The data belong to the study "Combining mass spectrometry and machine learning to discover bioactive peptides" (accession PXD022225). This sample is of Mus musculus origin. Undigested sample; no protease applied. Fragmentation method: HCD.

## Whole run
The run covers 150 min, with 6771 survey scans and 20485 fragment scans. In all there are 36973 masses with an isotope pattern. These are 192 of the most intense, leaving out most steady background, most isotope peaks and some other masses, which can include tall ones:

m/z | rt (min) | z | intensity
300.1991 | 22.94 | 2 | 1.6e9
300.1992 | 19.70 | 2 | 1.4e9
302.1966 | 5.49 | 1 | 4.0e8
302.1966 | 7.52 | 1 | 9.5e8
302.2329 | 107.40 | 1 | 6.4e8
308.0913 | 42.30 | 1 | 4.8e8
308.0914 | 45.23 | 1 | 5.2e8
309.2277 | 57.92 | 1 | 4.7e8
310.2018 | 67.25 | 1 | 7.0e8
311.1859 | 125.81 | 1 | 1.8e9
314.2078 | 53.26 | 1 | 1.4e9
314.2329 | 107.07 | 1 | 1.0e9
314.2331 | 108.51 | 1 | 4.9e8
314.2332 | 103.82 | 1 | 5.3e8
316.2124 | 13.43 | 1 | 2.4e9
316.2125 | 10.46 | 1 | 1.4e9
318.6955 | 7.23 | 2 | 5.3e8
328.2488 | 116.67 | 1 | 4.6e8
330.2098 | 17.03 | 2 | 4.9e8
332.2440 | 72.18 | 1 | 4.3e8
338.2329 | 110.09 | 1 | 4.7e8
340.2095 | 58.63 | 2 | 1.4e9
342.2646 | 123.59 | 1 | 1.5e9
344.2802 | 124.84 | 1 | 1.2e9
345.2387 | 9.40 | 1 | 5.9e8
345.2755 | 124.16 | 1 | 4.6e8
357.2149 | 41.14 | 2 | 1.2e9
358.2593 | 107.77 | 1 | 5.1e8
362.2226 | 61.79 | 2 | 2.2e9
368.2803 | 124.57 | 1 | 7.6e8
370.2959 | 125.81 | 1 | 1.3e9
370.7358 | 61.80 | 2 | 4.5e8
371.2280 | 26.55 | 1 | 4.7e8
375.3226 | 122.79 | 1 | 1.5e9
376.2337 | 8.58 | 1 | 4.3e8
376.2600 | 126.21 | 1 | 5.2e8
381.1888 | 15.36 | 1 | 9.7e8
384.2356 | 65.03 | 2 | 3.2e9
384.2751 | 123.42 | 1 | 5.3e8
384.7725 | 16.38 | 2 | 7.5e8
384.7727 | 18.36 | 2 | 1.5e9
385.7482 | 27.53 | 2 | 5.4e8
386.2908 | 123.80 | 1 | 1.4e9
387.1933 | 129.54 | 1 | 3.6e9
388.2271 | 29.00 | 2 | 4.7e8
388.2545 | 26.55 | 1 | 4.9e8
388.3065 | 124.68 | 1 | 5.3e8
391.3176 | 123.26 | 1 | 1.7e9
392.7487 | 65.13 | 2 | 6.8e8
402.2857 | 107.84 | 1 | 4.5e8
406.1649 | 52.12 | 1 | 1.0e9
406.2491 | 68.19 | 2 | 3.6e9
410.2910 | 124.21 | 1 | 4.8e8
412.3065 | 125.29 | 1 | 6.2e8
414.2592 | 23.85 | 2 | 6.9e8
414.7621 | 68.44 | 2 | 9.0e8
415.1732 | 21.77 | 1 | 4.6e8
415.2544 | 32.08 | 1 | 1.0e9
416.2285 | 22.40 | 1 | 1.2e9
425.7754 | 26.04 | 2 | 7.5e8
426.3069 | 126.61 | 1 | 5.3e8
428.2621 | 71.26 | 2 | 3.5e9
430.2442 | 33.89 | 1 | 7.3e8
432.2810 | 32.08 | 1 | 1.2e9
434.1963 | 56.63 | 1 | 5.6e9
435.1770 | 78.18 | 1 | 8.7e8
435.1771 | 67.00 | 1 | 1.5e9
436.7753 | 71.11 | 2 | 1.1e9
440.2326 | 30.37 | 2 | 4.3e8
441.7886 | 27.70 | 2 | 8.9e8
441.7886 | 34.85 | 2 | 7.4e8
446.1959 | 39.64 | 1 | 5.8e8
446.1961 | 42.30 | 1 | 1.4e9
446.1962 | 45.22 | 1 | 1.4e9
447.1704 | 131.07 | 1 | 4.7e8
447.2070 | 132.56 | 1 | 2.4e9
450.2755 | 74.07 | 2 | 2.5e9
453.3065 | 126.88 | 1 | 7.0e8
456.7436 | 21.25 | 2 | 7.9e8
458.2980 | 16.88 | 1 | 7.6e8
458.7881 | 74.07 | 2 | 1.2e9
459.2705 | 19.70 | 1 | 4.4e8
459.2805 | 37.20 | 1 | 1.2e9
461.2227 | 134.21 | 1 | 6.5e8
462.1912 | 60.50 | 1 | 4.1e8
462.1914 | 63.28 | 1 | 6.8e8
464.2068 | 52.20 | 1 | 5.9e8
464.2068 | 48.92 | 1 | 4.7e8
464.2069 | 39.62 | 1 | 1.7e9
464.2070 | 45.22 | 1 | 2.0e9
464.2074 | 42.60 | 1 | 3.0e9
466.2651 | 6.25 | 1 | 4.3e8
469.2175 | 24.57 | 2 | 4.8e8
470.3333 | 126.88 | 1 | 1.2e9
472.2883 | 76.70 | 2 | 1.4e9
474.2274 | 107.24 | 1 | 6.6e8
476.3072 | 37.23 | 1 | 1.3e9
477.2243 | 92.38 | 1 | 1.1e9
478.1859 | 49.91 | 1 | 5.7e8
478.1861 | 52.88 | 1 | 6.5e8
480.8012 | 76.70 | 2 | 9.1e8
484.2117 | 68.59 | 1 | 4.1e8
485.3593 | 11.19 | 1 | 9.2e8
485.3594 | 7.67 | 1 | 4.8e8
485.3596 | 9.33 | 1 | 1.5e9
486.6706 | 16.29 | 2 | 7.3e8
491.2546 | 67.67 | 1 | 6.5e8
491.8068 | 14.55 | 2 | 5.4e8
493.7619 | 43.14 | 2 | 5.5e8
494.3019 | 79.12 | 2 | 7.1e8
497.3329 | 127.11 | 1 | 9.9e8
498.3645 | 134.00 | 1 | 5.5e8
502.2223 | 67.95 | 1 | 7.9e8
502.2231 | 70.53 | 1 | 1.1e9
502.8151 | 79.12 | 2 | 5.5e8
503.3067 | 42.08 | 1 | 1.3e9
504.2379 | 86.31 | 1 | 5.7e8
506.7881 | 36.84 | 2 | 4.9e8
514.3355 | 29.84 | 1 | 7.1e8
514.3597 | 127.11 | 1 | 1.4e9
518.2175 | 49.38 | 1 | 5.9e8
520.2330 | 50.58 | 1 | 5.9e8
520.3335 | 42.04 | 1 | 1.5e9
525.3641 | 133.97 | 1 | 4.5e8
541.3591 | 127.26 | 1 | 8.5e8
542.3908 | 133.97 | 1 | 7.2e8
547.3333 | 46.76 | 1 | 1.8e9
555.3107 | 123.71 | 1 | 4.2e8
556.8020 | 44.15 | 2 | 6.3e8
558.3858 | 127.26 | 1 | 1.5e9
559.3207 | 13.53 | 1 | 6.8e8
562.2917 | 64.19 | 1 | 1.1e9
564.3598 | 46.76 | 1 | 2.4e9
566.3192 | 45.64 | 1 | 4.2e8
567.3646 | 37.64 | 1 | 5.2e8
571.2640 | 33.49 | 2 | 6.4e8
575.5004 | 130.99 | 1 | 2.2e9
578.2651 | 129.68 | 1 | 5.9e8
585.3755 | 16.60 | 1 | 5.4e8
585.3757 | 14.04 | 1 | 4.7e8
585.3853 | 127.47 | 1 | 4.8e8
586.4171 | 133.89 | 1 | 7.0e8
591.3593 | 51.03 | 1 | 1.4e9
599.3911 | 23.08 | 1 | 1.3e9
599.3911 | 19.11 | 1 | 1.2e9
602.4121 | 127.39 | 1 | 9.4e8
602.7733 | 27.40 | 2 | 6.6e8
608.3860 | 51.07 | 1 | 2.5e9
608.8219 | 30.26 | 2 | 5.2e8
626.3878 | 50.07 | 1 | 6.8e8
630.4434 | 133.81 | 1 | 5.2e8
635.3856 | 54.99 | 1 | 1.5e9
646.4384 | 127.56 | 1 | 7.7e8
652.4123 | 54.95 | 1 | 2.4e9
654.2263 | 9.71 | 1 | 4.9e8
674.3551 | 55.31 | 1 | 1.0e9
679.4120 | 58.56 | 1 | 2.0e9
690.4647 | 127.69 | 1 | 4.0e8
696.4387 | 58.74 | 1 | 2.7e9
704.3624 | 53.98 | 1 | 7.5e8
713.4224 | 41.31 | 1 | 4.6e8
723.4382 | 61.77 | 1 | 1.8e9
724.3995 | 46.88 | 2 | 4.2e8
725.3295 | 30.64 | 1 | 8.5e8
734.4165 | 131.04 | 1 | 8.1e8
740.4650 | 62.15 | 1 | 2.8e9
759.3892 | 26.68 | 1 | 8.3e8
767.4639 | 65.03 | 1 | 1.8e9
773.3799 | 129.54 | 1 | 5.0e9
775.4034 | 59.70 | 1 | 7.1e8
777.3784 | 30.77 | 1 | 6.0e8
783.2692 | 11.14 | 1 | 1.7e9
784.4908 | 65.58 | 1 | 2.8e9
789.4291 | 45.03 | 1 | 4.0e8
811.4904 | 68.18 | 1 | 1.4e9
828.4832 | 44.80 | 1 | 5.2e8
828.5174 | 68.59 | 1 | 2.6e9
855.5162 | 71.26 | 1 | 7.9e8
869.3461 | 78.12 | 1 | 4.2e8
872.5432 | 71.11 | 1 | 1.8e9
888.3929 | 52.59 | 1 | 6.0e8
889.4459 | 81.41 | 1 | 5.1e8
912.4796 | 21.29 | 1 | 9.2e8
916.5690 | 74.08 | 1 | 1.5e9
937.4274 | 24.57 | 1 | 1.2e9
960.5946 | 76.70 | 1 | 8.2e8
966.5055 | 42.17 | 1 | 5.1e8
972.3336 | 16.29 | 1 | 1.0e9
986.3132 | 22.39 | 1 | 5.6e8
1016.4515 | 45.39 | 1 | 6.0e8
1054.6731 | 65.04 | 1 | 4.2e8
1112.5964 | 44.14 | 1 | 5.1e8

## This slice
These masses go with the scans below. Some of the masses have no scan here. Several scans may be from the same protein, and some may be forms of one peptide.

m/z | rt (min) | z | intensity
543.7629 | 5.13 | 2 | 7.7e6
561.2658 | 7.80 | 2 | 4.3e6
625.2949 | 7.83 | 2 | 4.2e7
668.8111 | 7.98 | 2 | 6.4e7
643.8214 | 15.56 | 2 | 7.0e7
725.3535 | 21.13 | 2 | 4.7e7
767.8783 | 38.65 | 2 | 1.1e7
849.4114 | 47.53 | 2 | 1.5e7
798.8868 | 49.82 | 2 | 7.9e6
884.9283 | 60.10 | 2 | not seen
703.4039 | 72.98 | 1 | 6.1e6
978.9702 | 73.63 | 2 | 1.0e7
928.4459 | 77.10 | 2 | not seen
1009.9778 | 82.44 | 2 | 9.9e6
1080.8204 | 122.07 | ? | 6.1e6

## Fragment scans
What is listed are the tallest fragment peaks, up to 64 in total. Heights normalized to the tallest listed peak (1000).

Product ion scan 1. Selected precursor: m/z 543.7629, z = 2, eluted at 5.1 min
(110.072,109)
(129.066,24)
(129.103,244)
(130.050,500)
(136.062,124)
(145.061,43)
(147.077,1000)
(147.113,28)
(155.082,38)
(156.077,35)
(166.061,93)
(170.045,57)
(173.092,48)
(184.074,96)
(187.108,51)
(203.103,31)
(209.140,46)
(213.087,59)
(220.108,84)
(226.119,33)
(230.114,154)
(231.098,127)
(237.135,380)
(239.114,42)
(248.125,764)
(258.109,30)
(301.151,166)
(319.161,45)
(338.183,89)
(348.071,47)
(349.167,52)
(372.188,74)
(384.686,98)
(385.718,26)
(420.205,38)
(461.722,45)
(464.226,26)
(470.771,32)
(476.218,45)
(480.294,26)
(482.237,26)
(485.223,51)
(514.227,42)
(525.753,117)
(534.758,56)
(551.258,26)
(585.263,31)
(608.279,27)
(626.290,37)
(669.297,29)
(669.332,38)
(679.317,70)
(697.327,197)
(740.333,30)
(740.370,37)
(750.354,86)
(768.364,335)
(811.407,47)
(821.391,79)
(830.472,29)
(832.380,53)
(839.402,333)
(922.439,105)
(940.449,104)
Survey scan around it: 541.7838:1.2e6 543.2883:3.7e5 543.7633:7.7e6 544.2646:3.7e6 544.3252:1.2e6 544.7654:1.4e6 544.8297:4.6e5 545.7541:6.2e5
Potential peptides:
1) VHTGSSGAAATQ [99%]
Peaks accounted for: imm H 110.072 | y1-18 129.066 | y1-17 130.050 | internal GS 145.061 | y1 147.077 | internal AT-18 155.082 | internal AT 173.092 | a2 209.140 | y2-18 230.114 | y2-17 231.098 | b2 237.135 | internal HT 239.114 | y2 248.125 | y3-18 301.151 | y3 319.161 | b3 338.183 | b8^2+ 349.167 | y4-18 372.188 | b9^2+ 384.686 | b10^2+ 420.205 | b11-18^2+ 461.722 | b5-18 464.226 | b5 482.237 | y11-18^2+ 485.223 | precursor-18^2+ 534.758 | b6-18 551.258 | b7-18 608.279 | b7 626.290 | a8 669.332 | b8-18 679.317 | b8 697.327 | a9 740.370 | b9-18 750.354 | b9 768.364 | a10 811.407 | b10-18 821.391 | y10-18 832.380 | b10 839.402 | b11-18 922.439 | b11 940.449

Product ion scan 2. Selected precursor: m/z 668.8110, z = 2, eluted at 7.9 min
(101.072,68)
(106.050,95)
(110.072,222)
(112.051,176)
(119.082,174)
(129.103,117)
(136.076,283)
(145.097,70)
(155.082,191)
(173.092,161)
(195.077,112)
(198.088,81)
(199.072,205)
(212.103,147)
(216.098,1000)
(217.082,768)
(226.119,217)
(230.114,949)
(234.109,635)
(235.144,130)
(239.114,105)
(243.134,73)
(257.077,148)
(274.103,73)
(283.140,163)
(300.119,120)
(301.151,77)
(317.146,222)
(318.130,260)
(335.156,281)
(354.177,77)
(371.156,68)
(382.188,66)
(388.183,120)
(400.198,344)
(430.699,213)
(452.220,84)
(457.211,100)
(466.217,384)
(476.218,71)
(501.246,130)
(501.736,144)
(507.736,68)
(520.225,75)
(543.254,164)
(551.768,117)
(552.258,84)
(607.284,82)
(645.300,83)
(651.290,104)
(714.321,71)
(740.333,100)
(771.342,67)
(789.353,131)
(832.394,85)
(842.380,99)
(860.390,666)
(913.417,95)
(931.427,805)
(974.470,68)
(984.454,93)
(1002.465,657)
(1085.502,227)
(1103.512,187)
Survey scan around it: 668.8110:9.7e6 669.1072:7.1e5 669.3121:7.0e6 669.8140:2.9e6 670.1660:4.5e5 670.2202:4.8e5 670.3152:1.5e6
Potential peptides:
1) YVHTGSSGAAATQS [99%]
Peaks accounted for: imm Q 101.072 | y1 106.050 | imm H 110.072 | imm Y 136.076 | internal AT-28 145.097 | internal AT-18 155.082 | internal AT 173.092 | internal TQ-18 212.103 | y2-18 216.098 | y2-17 217.082 | internal TQ 230.114 | y2 234.109 | a2 235.144 | internal HT 239.114 | internal ATQ-18 283.140 | internal ATQ 301.151 | y3-18 317.146 | y3-17 318.130 | y3 335.156 | b3-18 382.188 | y4-18 388.183 | b3 400.198 | b9^2+ 430.699 | b10-18^2+ 457.211 | b10^2+ 466.217 | b4 501.246 | b11^2+ 501.736 | b12-18^2+ 543.254 | b12^2+ 552.258 | b13-18^2+ 607.284 | b6 645.300 | b7-18 714.321 | b8-18 771.342 | b8 789.353 | a9 832.394 | b9-18 842.380 | b9 860.390 | b10-18 913.417 | b10 931.427 | a11 974.470 | b11-18 984.454 | b11 1002.465 | b12-18 1085.502 | b12 1103.512

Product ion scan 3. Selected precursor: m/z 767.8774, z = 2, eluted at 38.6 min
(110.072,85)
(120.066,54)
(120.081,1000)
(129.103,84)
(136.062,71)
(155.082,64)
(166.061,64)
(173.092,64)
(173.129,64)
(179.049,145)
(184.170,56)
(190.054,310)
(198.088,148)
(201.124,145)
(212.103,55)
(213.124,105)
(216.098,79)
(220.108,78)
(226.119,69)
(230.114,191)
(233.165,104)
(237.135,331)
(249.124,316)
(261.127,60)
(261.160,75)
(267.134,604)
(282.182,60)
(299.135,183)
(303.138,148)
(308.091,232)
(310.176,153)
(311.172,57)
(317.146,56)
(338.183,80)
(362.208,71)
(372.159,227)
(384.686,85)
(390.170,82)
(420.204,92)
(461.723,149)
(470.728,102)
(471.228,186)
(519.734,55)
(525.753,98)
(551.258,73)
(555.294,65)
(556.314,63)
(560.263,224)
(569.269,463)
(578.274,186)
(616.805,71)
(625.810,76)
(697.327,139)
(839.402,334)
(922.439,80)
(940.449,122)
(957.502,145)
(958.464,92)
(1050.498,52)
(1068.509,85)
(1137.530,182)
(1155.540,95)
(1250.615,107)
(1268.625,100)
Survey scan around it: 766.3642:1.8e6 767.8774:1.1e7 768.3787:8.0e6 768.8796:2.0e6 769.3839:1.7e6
Relative to scan 1, this peptide measures about 448.23 Da heavier. Shared peaks include scan 1's b2, b3, b8, b9^2+, b10, b10^2+ and b11.
Potential peptides:
1) VHTGSSGAAATQSLFT [99%]
Peaks accounted for: imm H 110.072 | y1 120.066 | imm F 120.081 | internal AT-18 155.082 | internal AT 173.092 | internal SL-28 173.129 | internal QS-18 198.088 | internal SL 201.124 | internal TQ-18 212.103 | internal QS 216.098 | internal TQ 230.114 | internal LF-28 233.165 | b2 237.135 | y2-18 249.124 | internal LF 261.160 | y2 267.134 | internal TQS-18 299.135 | internal TQS 317.146 | b3 338.183 | y3-18 362.208 | b9^2+ 384.686 | b10^2+ 420.204 | b11-18^2+ 461.723 | b11^2+ 470.728 | b12-18^2+ 525.753 | b6-18 551.258 | b6 569.269 | b13^2+ 578.274 | b14-18^2+ 625.810 | b8 697.327 | b10 839.402 | b11-18 922.439 | b11 940.449 | b12-18 1050.498 | b12 1068.509 | b13-18 1137.530 | b13 1155.540 | b14-18 1250.615 | b14 1268.625

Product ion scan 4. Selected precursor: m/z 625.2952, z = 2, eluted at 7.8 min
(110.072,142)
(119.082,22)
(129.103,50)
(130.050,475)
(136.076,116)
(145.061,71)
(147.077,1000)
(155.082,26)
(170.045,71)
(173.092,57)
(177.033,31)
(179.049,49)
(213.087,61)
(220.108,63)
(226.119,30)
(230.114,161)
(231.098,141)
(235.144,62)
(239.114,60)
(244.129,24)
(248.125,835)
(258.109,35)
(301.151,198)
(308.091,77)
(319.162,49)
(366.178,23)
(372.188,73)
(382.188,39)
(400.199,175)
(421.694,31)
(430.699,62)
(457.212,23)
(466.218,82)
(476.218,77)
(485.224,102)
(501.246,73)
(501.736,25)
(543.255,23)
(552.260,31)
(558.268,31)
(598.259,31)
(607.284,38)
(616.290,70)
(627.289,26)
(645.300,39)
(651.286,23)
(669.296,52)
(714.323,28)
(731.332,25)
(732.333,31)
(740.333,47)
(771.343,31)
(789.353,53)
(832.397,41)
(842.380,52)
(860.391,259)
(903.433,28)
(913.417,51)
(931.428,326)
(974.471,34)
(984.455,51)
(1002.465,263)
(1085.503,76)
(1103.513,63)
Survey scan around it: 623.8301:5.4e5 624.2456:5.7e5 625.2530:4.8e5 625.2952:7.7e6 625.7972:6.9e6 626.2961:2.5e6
Relative to scan 2, this peptide measures about 87.03 Da lighter. Shared peaks include scan 2's b9, b9^2+, b10, b10^2+, b11, b11^2+, b12 and b12^2+. Moved by the same mass: scan 2's y2 to 147.077 (y1 here), y3 to 248.125 (y2 here).
Potential peptides:
1) YVHTGSSGAAATQ [99%]
Peaks accounted for: imm H 110.072 | y1-17 130.050 | imm Y 136.076 | internal GS 145.061 | y1 147.077 | internal AT-18 155.082 | internal AT 173.092 | internal AAT-18 226.119 | y2-18 230.114 | y2-17 231.098 | a2 235.144 | internal HT 239.114 | internal AAT 244.129 | y2 248.125 | y3-18 301.151 | y3 319.162 | y4-18 372.188 | b3-18 382.188 | b3 400.199 | b9-18^2+ 421.694 | b9^2+ 430.699 | b10-18^2+ 457.212 | b10^2+ 466.218 | y11-18^2+ 485.224 | b4 501.246 | b11^2+ 501.736 | b12-18^2+ 543.255 | b12^2+ 552.260 | b5 558.268 | precursor-18^2+ 616.290 | b6-18 627.289 | b6 645.300 | b7-18 714.323 | y9-18 731.332 | b7 732.333 | b8-18 771.343 | b8 789.353 | a9 832.397 | b9-18 842.380 | b9 860.391 | a10 903.433 | b10-18 913.417 | b10 931.428 | a11 974.471 | b11-18 984.455 | b11 1002.465 | b12-18 1085.503 | b12 1103.513

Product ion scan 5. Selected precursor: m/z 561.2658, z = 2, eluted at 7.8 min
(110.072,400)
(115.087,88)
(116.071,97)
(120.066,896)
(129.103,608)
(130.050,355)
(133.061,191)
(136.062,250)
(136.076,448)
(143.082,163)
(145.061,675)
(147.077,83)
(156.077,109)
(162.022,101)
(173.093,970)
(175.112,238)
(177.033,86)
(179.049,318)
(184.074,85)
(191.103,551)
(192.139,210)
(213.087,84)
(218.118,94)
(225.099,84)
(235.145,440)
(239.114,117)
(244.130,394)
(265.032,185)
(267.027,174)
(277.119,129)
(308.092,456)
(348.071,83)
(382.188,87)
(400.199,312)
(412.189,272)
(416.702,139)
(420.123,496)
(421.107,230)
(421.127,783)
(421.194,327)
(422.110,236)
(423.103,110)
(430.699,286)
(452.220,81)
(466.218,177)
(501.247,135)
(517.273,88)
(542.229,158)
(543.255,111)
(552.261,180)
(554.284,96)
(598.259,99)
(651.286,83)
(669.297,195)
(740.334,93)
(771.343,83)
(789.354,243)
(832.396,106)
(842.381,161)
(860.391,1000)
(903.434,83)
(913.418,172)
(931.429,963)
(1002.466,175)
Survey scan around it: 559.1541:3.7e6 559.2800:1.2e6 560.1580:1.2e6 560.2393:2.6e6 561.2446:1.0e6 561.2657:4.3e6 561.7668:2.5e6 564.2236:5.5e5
Against scan 4, the neutral mass is about 128.06 Da lighter. Shared peaks include scan 4's b3, b4, b8, b9, b9^2+, b10, b10^2+ and b11. Moved by the same mass: that scan's y2 to 120.066 (y1 here), y3 to 191.103 (y2 here).
Potential peptides:
1) YVHTGSSGAAAT [99%]
Peaks accounted for: imm H 110.072 | internal AA-28 115.087 | y1 120.066 | imm Y 136.076 | internal AA 143.082 | internal GS 145.061 | y2-18 173.093 | y2 191.103 | a2 235.145 | internal HT 239.114 | y3-18 244.130 | b3-18 382.188 | b3 400.199 | y10-18^2+ 421.194 | b9^2+ 430.699 | b10^2+ 466.218 | b4 501.247 | precursor-18^2+ 552.261 | b8-18 771.343 | b8 789.354 | a9 832.396 | b9-18 842.381 | b9 860.391 | a10 903.434 | b10-18 913.418 | b10 931.429 | b11 1002.466

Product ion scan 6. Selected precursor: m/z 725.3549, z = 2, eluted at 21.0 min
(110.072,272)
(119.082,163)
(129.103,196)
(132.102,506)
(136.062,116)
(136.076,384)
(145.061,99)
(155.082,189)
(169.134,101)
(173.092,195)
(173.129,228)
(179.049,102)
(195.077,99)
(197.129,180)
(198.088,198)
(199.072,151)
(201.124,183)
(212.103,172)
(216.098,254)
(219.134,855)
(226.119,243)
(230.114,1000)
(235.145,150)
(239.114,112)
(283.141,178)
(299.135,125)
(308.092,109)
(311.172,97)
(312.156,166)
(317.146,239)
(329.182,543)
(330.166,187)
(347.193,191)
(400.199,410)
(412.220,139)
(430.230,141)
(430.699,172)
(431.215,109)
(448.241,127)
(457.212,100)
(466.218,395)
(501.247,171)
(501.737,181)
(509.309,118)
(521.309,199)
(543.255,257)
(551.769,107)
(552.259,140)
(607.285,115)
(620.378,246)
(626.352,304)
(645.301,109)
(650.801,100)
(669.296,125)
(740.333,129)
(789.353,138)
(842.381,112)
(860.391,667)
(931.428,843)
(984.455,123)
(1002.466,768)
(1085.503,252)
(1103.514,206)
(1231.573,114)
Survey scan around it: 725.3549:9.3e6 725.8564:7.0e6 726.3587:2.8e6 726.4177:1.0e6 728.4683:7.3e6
Relative to scan 2, the neutral mass is about 113.09 Da heavier. Shared peaks include scan 2's b9, b9^2+, b10, b10^2+, b11, b11^2+, b12 and b12^2+. Shifted by that mass: scan 2's y1 to 219.134 (y2 here), y2 to 347.193 (y3 here), y3 to 448.241 (y4 here).
Potential peptides:
1) YVHTGSSGAAATQSL [99%]
Peaks accounted for: imm H 110.072 | y1 132.102 | imm Y 136.076 | internal GS 145.061 | internal AT-18 155.082 | internal AT 173.092 | internal QS-18 198.088 | y2-18 201.124 | internal TQ-18 212.103 | internal QS 216.098 | y2 219.134 | internal TQ 230.114 | a2 235.145 | internal HT 239.114 | internal TQS-18 299.135 | internal TQS 317.146 | y3-18 329.182 | y3-17 330.166 | y3 347.193 | b3 400.199 | y4-18 430.230 | b9^2+ 430.699 | y4-17 431.215 | y4 448.241 | b10-18^2+ 457.212 | b10^2+ 466.218 | b4 501.247 | b11^2+ 501.737 | b12-18^2+ 543.255 | b12^2+ 552.259 | b13-18^2+ 607.285 | b6 645.301 | b14-18^2+ 650.801 | b8 789.353 | b9-18 842.381 | b9 860.391 | b10 931.428 | b11-18 984.455 | b11 1002.466 | b12-18 1085.503 | b12 1103.514 | b13 1231.573

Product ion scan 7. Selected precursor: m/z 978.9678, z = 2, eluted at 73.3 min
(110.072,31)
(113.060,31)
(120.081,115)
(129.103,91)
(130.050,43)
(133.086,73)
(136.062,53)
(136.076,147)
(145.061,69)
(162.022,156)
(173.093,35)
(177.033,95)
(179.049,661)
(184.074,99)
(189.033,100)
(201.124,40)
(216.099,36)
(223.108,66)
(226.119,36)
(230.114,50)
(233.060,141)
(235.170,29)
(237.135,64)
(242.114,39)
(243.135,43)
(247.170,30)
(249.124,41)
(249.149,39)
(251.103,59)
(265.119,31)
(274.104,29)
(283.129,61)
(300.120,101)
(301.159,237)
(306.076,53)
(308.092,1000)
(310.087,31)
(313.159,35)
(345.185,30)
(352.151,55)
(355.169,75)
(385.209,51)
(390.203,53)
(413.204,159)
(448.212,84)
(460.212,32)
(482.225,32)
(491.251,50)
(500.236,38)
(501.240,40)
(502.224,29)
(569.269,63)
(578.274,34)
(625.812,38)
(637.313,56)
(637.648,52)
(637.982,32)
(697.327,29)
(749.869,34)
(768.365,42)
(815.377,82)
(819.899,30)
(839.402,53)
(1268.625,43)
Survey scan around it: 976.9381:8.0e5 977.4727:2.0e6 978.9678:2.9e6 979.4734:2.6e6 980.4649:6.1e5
Relative to scan 3, the neutral mass is about 422.18 Da heavier. Recurring here: that scan's b2, b6, b8, b10, b13^2+ and b14.
Potential peptides:
1) VHTGSSGAAATQSLFTASYT [90%]
Peaks accounted for: imm H 110.072 | imm F 120.081 | imm Y 136.076 | b2 237.135 | y2-18 265.119 | y2 283.129 | y3-18 352.151 | b6 569.269 | b13^2+ 578.274 | b14-18^2+ 625.812 | b8 697.327 | b16-18^2+ 749.869 | b9 768.365 | b10 839.402 | b14 1268.625

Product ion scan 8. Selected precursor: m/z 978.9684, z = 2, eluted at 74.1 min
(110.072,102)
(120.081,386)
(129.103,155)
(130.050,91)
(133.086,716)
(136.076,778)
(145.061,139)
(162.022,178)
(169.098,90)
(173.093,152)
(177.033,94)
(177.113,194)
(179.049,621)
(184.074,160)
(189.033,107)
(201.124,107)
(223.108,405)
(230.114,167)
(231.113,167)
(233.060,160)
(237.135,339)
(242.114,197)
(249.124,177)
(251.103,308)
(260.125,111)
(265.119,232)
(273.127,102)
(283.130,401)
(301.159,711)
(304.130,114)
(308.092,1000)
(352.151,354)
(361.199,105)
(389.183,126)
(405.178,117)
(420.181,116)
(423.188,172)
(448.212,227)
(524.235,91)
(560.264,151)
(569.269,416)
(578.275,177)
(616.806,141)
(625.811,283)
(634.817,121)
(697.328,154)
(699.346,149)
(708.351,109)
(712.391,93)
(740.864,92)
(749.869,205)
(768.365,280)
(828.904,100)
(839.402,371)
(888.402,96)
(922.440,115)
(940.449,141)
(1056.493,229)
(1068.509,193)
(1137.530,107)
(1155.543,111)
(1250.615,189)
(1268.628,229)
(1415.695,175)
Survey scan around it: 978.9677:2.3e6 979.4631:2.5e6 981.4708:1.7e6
Same precursor as scan 7. The peaks in common include scan 7's b2, b6, b8, b9, b10, b13^2+, b14 and y2.
Potential peptides:
1) VHTGSSGAAATQSLFTASYT [99%]
Peaks accounted for: imm H 110.072 | imm F 120.081 | imm Y 136.076 | internal GS 145.061 | internal AT 173.093 | internal SL 201.124 | internal SY-28 223.108 | internal TQ 230.114 | internal FT-18 231.113 | b2 237.135 | internal TAS-18 242.114 | internal FT 249.124 | internal SY 251.103 | internal TAS 260.125 | y2-18 265.119 | y2 283.130 | y3-18 352.151 | y4-18 423.188 | y5-18 524.235 | b6 569.269 | b13^2+ 578.275 | b14-18^2+ 625.811 | b14^2+ 634.817 | b8 697.328 | b15-18^2+ 699.346 | b15^2+ 708.351 | b16-18^2+ 749.869 | b9 768.365 | b18-18^2+ 828.904 | b10 839.402 | b11-18 922.440 | b11 940.449 | b12 1068.509 | b13-18 1137.530 | b13 1155.543 | b14-18 1250.615 | b14 1268.628 | b15 1415.695

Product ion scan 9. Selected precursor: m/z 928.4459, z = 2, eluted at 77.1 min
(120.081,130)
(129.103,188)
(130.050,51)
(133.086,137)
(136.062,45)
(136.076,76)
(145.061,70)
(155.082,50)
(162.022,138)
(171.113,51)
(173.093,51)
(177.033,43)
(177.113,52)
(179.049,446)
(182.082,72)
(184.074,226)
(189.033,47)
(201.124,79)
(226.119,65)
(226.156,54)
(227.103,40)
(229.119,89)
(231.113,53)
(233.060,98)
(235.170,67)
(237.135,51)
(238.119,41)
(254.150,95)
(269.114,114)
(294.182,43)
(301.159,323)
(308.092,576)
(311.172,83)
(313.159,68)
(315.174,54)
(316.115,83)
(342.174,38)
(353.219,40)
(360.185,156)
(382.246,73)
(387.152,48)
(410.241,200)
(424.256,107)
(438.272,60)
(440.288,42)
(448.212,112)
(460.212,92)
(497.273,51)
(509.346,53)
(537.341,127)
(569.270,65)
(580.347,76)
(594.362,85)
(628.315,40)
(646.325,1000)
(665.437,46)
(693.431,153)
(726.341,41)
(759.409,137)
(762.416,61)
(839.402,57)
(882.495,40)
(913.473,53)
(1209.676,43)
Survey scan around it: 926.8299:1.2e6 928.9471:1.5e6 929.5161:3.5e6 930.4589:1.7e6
Compared with scan 7, the neutral mass is about 101.04 Da lighter. Recurring here: that scan's b2, b6 and b10. Shifted by that mass: that scan's y2 to 182.082 (y1 here).
Potential peptides:
1) VHTGSSGAAATQSLFTASY [90%]
Peaks accounted for: imm F 120.081 | imm Y 136.076 | y1 182.082 | b2 237.135 | y2 269.114 | b6 569.270 | b10 839.402

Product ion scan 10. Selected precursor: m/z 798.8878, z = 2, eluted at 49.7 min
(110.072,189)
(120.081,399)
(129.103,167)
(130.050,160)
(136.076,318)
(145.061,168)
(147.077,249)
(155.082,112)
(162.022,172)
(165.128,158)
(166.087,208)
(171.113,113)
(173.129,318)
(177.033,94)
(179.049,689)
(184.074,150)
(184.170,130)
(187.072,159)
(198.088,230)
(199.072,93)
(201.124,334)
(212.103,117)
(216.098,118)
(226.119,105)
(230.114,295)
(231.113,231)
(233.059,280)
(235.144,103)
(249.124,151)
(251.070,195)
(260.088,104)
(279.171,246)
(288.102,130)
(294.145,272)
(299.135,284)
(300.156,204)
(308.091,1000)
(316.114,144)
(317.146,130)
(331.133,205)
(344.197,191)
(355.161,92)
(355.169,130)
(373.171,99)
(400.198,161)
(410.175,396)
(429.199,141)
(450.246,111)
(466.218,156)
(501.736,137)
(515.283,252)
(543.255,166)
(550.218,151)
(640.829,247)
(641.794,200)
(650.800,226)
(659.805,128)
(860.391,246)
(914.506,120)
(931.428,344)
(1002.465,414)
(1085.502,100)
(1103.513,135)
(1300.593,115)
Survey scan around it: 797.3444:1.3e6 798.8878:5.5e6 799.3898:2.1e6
Compared with scan 6, the neutral mass is about 147.07 Da heavier. The peaks in common include scan 6's b3, b9, b10, b10^2+, b11, b11^2+ and b12. Moved by the same mass: that scan's y1 to 279.171 (y2 here).
Potential peptides:
1) YVHTGSSGAAATQSLF [90%]
Peaks accounted for: imm H 110.072 | imm F 120.081 | imm Y 136.076 | y1 166.087 | internal SGA-18 198.088 | internal SGA 216.098 | a2 235.144 | y2 279.171 | internal TQS-18 299.135 | internal TQS 317.146 | b3 400.198 | b10^2+ 466.218 | b11^2+ 501.736 | b12-18^2+ 543.255 | b14-18^2+ 650.800 | b14^2+ 659.805 | b9 860.391 | b10 931.428 | b11 1002.465 | b12-18 1085.502 | b12 1103.513 | b14-18 1300.593

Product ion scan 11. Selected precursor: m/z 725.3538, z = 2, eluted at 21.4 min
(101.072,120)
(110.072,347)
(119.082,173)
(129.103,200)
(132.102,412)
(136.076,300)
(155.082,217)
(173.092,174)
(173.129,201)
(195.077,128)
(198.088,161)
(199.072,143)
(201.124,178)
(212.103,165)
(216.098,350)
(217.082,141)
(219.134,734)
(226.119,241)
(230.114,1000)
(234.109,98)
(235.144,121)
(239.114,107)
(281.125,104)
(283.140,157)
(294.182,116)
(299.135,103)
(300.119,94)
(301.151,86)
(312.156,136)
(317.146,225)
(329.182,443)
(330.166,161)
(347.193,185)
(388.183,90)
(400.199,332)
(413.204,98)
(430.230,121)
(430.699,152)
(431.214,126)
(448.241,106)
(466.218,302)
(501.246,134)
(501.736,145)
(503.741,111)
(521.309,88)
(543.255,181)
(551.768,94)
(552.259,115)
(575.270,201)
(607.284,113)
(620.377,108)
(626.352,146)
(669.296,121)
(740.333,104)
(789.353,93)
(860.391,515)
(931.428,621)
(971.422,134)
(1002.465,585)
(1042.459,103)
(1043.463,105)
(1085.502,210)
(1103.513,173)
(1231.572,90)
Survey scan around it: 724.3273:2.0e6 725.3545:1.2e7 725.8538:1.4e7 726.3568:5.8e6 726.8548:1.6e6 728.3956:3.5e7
The same precursor as scan 6 and at about the same time. The peaks in common include that scan's b11^2+, b12, b12^2+, b13, y1, y2, y3 and y4.
Potential peptides:
1) YVHTGSSGAAATQSL [99%]
Peaks accounted for: imm Q 101.072 | imm H 110.072 | y1 132.102 | imm Y 136.076 | internal AT-18 155.082 | internal AT 173.092 | internal QS-18 198.088 | y2-18 201.124 | internal TQ-18 212.103 | internal QS 216.098 | y2 219.134 | internal TQ 230.114 | a2 235.144 | internal HT 239.114 | internal ATQ-18 283.140 | internal TQS-18 299.135 | internal ATQ 301.151 | internal TQS 317.146 | y3-18 329.182 | y3-17 330.166 | y3 347.193 | internal ATQS 388.183 | b3 400.199 | y4-18 430.230 | b9^2+ 430.699 | y4-17 431.214 | y4 448.241 | b10^2+ 466.218 | b4 501.246 | b11^2+ 501.736 | b12-18^2+ 543.255 | b12^2+ 552.259 | b13-18^2+ 607.284 | b8 789.353 | b9 860.391 | b10 931.428 | b11 1002.465 | b12-18 1085.502 | b12 1103.513 | b13 1231.572

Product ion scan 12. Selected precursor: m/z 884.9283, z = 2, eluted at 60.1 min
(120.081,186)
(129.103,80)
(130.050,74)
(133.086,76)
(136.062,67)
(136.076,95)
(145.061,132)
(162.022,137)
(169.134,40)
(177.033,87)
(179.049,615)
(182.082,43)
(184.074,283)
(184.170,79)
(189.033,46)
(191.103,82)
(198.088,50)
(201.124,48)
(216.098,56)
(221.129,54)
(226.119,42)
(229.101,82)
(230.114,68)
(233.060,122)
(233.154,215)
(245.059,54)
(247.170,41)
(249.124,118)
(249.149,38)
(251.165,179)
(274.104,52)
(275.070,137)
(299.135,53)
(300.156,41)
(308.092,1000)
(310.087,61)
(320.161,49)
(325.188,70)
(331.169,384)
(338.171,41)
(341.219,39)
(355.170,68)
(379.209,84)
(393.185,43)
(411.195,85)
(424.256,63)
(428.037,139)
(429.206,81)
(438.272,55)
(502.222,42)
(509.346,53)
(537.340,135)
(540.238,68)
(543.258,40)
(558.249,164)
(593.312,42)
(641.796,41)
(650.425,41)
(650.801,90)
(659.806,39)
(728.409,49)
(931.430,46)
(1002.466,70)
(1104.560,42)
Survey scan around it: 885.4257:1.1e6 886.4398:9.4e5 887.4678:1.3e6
Relative to scan 10, the neutral mass is about 172.08 Da heavier. Shared peaks include that scan's b10, b11 and b14^2+. Shifted by that mass: scan 10's y1 to 338.171 (y3 here).
Potential peptides:
1) YVHTGSSGAAATQSLFTA [90%]
Peaks accounted for: imm F 120.081 | imm Y 136.076 | y2 191.103 | y3-18 320.161 | y3 338.171 | b12-18^2+ 543.258 | b14-18^2+ 650.801 | b14^2+ 659.806 | b10 931.430 | b11 1002.466

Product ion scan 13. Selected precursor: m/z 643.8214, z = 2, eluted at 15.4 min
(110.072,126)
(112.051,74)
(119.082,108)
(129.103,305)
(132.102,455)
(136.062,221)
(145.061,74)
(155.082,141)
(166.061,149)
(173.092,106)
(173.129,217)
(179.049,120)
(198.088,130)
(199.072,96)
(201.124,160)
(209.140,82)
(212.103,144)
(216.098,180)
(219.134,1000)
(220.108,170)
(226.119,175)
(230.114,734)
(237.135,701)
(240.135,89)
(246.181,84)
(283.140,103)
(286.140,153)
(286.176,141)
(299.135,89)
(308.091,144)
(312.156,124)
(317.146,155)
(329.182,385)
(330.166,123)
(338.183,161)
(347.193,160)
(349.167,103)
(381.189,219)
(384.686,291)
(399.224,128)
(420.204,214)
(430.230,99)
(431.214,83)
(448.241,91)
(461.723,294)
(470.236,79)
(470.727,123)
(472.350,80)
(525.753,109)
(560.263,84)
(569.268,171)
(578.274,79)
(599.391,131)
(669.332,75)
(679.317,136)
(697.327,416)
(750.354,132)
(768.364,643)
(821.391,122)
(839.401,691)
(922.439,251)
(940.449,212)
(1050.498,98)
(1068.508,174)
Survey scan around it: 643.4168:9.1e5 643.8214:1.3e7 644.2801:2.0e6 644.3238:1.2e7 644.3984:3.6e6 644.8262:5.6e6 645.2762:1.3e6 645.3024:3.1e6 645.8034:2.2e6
Against scan 11, the neutral mass is about 163.06 Da lighter. The peaks in common include scan 11's y1, y2, y3 and y4. Moved by the same mass, divided by the ion's charge: scan 11's b3 to 237.135 (b2 here), b4 to 338.183 (b3 here), b9 to 697.327 (b8 here), b9^2+ to 349.167 (b8^2+ here), b10 to 768.364 (b9 here).
Potential peptides:
1) VHTGSSGAAATQSL [99%]
Peaks accounted for: imm H 110.072 | y1 132.102 | internal GS 145.061 | internal AT-18 155.082 | internal AT 173.092 | internal QS-18 198.088 | y2-18 201.124 | a2 209.140 | internal TQ-18 212.103 | internal QS 216.098 | y2 219.134 | internal TQ 230.114 | b2 237.135 | internal TQS-18 299.135 | internal TQS 317.146 | y3-18 329.182 | y3-17 330.166 | b3 338.183 | y3 347.193 | b8^2+ 349.167 | b9^2+ 384.686 | b10^2+ 420.204 | y4-18 430.230 | y4-17 431.214 | y4 448.241 | b11-18^2+ 461.723 | b11^2+ 470.727 | b12-18^2+ 525.753 | b6 569.268 | b13^2+ 578.274 | a8 669.332 | b8-18 679.317 | b8 697.327 | b9-18 750.354 | b9 768.364 | b10-18 821.391 | b10 839.401 | b11-18 922.439 | b11 940.449 | y12 1050.498 | b12 1068.508

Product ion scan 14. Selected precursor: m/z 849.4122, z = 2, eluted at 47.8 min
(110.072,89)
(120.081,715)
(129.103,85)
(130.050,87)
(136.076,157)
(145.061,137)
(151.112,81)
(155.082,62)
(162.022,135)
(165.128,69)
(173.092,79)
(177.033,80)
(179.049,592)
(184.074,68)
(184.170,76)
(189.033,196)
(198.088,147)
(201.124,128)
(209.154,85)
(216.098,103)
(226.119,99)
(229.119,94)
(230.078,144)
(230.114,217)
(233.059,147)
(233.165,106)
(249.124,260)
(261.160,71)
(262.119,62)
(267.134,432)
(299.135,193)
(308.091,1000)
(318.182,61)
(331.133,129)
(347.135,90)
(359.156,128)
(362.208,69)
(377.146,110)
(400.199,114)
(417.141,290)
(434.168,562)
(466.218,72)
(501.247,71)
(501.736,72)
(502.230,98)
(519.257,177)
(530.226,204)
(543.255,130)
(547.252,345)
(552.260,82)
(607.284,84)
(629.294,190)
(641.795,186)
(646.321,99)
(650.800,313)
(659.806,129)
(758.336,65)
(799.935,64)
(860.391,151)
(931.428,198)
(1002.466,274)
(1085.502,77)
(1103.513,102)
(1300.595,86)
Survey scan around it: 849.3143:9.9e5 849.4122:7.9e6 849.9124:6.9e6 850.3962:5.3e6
Against scan 12, the neutral mass is about 71.03 Da lighter. The peaks in common include that scan's b10, b11 and b14^2+. Moved by the same mass: scan 12's y3 to 267.134 (y2 here).
Potential peptides:
1) YVHTGSSGAAATQSLFT [99%]
Peaks accounted for: imm H 110.072 | imm F 120.081 | imm Y 136.076 | internal SGA-18 198.088 | internal SGA 216.098 | y2-18 249.124 | y2 267.134 | y3-18 362.208 | b3 400.199 | b10^2+ 466.218 | b4 501.247 | b11^2+ 501.736 | b12-18^2+ 543.255 | b12^2+ 552.260 | b13-18^2+ 607.284 | b14-18^2+ 650.800 | b14^2+ 659.806 | b9 860.391 | b10 931.428 | b11 1002.466 | b12-18 1085.502 | b12 1103.513 | b14-18 1300.595

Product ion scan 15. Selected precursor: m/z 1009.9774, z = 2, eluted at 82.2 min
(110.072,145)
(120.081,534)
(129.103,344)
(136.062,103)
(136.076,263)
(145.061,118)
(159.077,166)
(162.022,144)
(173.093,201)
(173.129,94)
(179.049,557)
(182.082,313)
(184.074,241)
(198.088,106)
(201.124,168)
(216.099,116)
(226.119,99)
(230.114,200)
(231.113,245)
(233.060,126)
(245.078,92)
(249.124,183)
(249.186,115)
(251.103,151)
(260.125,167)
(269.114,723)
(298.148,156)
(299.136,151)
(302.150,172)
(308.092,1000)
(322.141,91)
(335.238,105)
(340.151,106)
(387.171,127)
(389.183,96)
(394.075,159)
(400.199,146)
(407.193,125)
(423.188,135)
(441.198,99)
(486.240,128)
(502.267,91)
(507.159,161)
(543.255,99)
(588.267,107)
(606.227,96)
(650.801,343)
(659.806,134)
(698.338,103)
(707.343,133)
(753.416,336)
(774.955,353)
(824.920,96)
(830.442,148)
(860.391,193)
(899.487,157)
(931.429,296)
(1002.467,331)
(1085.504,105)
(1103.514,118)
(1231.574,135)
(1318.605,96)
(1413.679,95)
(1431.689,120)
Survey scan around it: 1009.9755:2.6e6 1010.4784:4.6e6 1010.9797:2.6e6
Compared with scan 9, the neutral mass is about 163.06 Da heavier. The peaks in common include scan 9's y1 and y2. Moved by the same mass: that scan's b2 to 400.199 (b3 here), b10 to 1002.467 (b11 here).
Potential peptides:
1) YVHTGSSGAAATQSLFTASY [99%]
Peaks accounted for: imm H 110.072 | imm F 120.081 | imm Y 136.076 | internal GS 145.061 | internal TG 159.077 | internal AT 173.093 | internal SL-28 173.129 | y1 182.082 | internal QS-18 198.088 | internal SL 201.124 | internal QS 216.099 | internal TQ 230.114 | internal FT-18 231.113 | internal FT 249.124 | y2-18 251.103 | internal TAS 260.125 | y2 269.114 | y3-18 322.141 | y3 340.151 | b3 400.199 | internal FTAS 407.193 | y4-18 423.188 | y4 441.198 | b12-18^2+ 543.255 | y5 588.267 | b14-18^2+ 650.801 | b14^2+ 659.806 | b15-18^2+ 707.343 | b9 860.391 | b10 931.429 | b11 1002.467 | b12-18 1085.504 | b12 1103.514 | b13 1231.574 | b14 1318.605 | b15-18 1413.679 | b15 1431.689

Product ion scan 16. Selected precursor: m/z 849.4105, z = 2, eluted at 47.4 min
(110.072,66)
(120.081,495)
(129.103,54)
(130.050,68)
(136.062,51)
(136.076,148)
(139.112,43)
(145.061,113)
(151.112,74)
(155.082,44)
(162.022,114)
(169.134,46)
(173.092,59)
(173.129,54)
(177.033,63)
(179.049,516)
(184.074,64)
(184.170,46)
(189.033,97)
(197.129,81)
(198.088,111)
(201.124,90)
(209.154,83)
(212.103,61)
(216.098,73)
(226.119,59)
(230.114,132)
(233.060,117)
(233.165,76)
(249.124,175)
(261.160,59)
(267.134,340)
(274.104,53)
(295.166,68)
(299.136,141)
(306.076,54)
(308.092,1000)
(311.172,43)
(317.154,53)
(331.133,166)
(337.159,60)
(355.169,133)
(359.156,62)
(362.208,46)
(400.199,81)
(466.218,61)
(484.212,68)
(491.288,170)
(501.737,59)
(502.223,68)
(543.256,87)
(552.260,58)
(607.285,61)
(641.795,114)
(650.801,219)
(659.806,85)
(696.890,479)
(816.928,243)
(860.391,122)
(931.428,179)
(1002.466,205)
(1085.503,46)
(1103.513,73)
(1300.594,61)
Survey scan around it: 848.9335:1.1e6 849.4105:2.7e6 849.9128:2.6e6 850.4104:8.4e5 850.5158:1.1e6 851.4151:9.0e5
The same precursor as scan 14 and at about the same time. Shared peaks include that scan's b10, b10^2+, b11, b11^2+, b12, b12^2+, b14^2+ and y2.
Potential peptides:
1) YVHTGSSGAAATQSLFT [90%]
Peaks accounted for: imm H 110.072 | imm F 120.081 | imm Y 136.076 | internal SGA-18 198.088 | internal SGA 216.098 | y2-18 249.124 | y2 267.134 | y3-18 362.208 | b3 400.199 | b10^2+ 466.218 | b11^2+ 501.737 | b12-18^2+ 543.256 | b12^2+ 552.260 | b13-18^2+ 607.285 | b14-18^2+ 650.801 | b14^2+ 659.806 | b9 860.391 | b10 931.428 | b11 1002.466 | b12-18 1085.503 | b12 1103.513 | b14-18 1300.594

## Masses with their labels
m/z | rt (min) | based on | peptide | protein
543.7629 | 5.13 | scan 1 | VHTGSSGAAATQ | Aldob
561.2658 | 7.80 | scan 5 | YVHTGSSGAAAT | Aldob
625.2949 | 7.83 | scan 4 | YVHTGSSGAAATQ | Aldob
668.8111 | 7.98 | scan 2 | YVHTGSSGAAATQS | Aldob
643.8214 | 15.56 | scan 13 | VHTGSSGAAATQSL | Aldob
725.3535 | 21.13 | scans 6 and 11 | YVHTGSSGAAATQSL | Aldob
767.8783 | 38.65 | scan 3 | VHTGSSGAAATQSLFT | Aldob
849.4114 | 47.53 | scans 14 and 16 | YVHTGSSGAAATQSLFT | Aldob
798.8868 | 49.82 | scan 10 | YVHTGSSGAAATQSLF | Aldob
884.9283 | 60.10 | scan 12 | YVHTGSSGAAATQSLFTA | Aldob
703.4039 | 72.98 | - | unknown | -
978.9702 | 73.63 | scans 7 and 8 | VHTGSSGAAATQSLFTASYT | Aldob
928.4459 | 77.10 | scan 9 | VHTGSSGAAATQSLFTASY | Aldob
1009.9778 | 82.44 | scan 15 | YVHTGSSGAAATQSLFTASY | Aldob
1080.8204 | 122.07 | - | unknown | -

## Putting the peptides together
- Scans 1, 2, 3, 4, 5, 6, 7, 8, 9, 10, 11, 12, 13, 14, 15 and 16: 13 peptides of Fructose-bisphosphate aldolase B (Aldob, Q91Y97). These scans cover residues 343-363 of its 364 residues.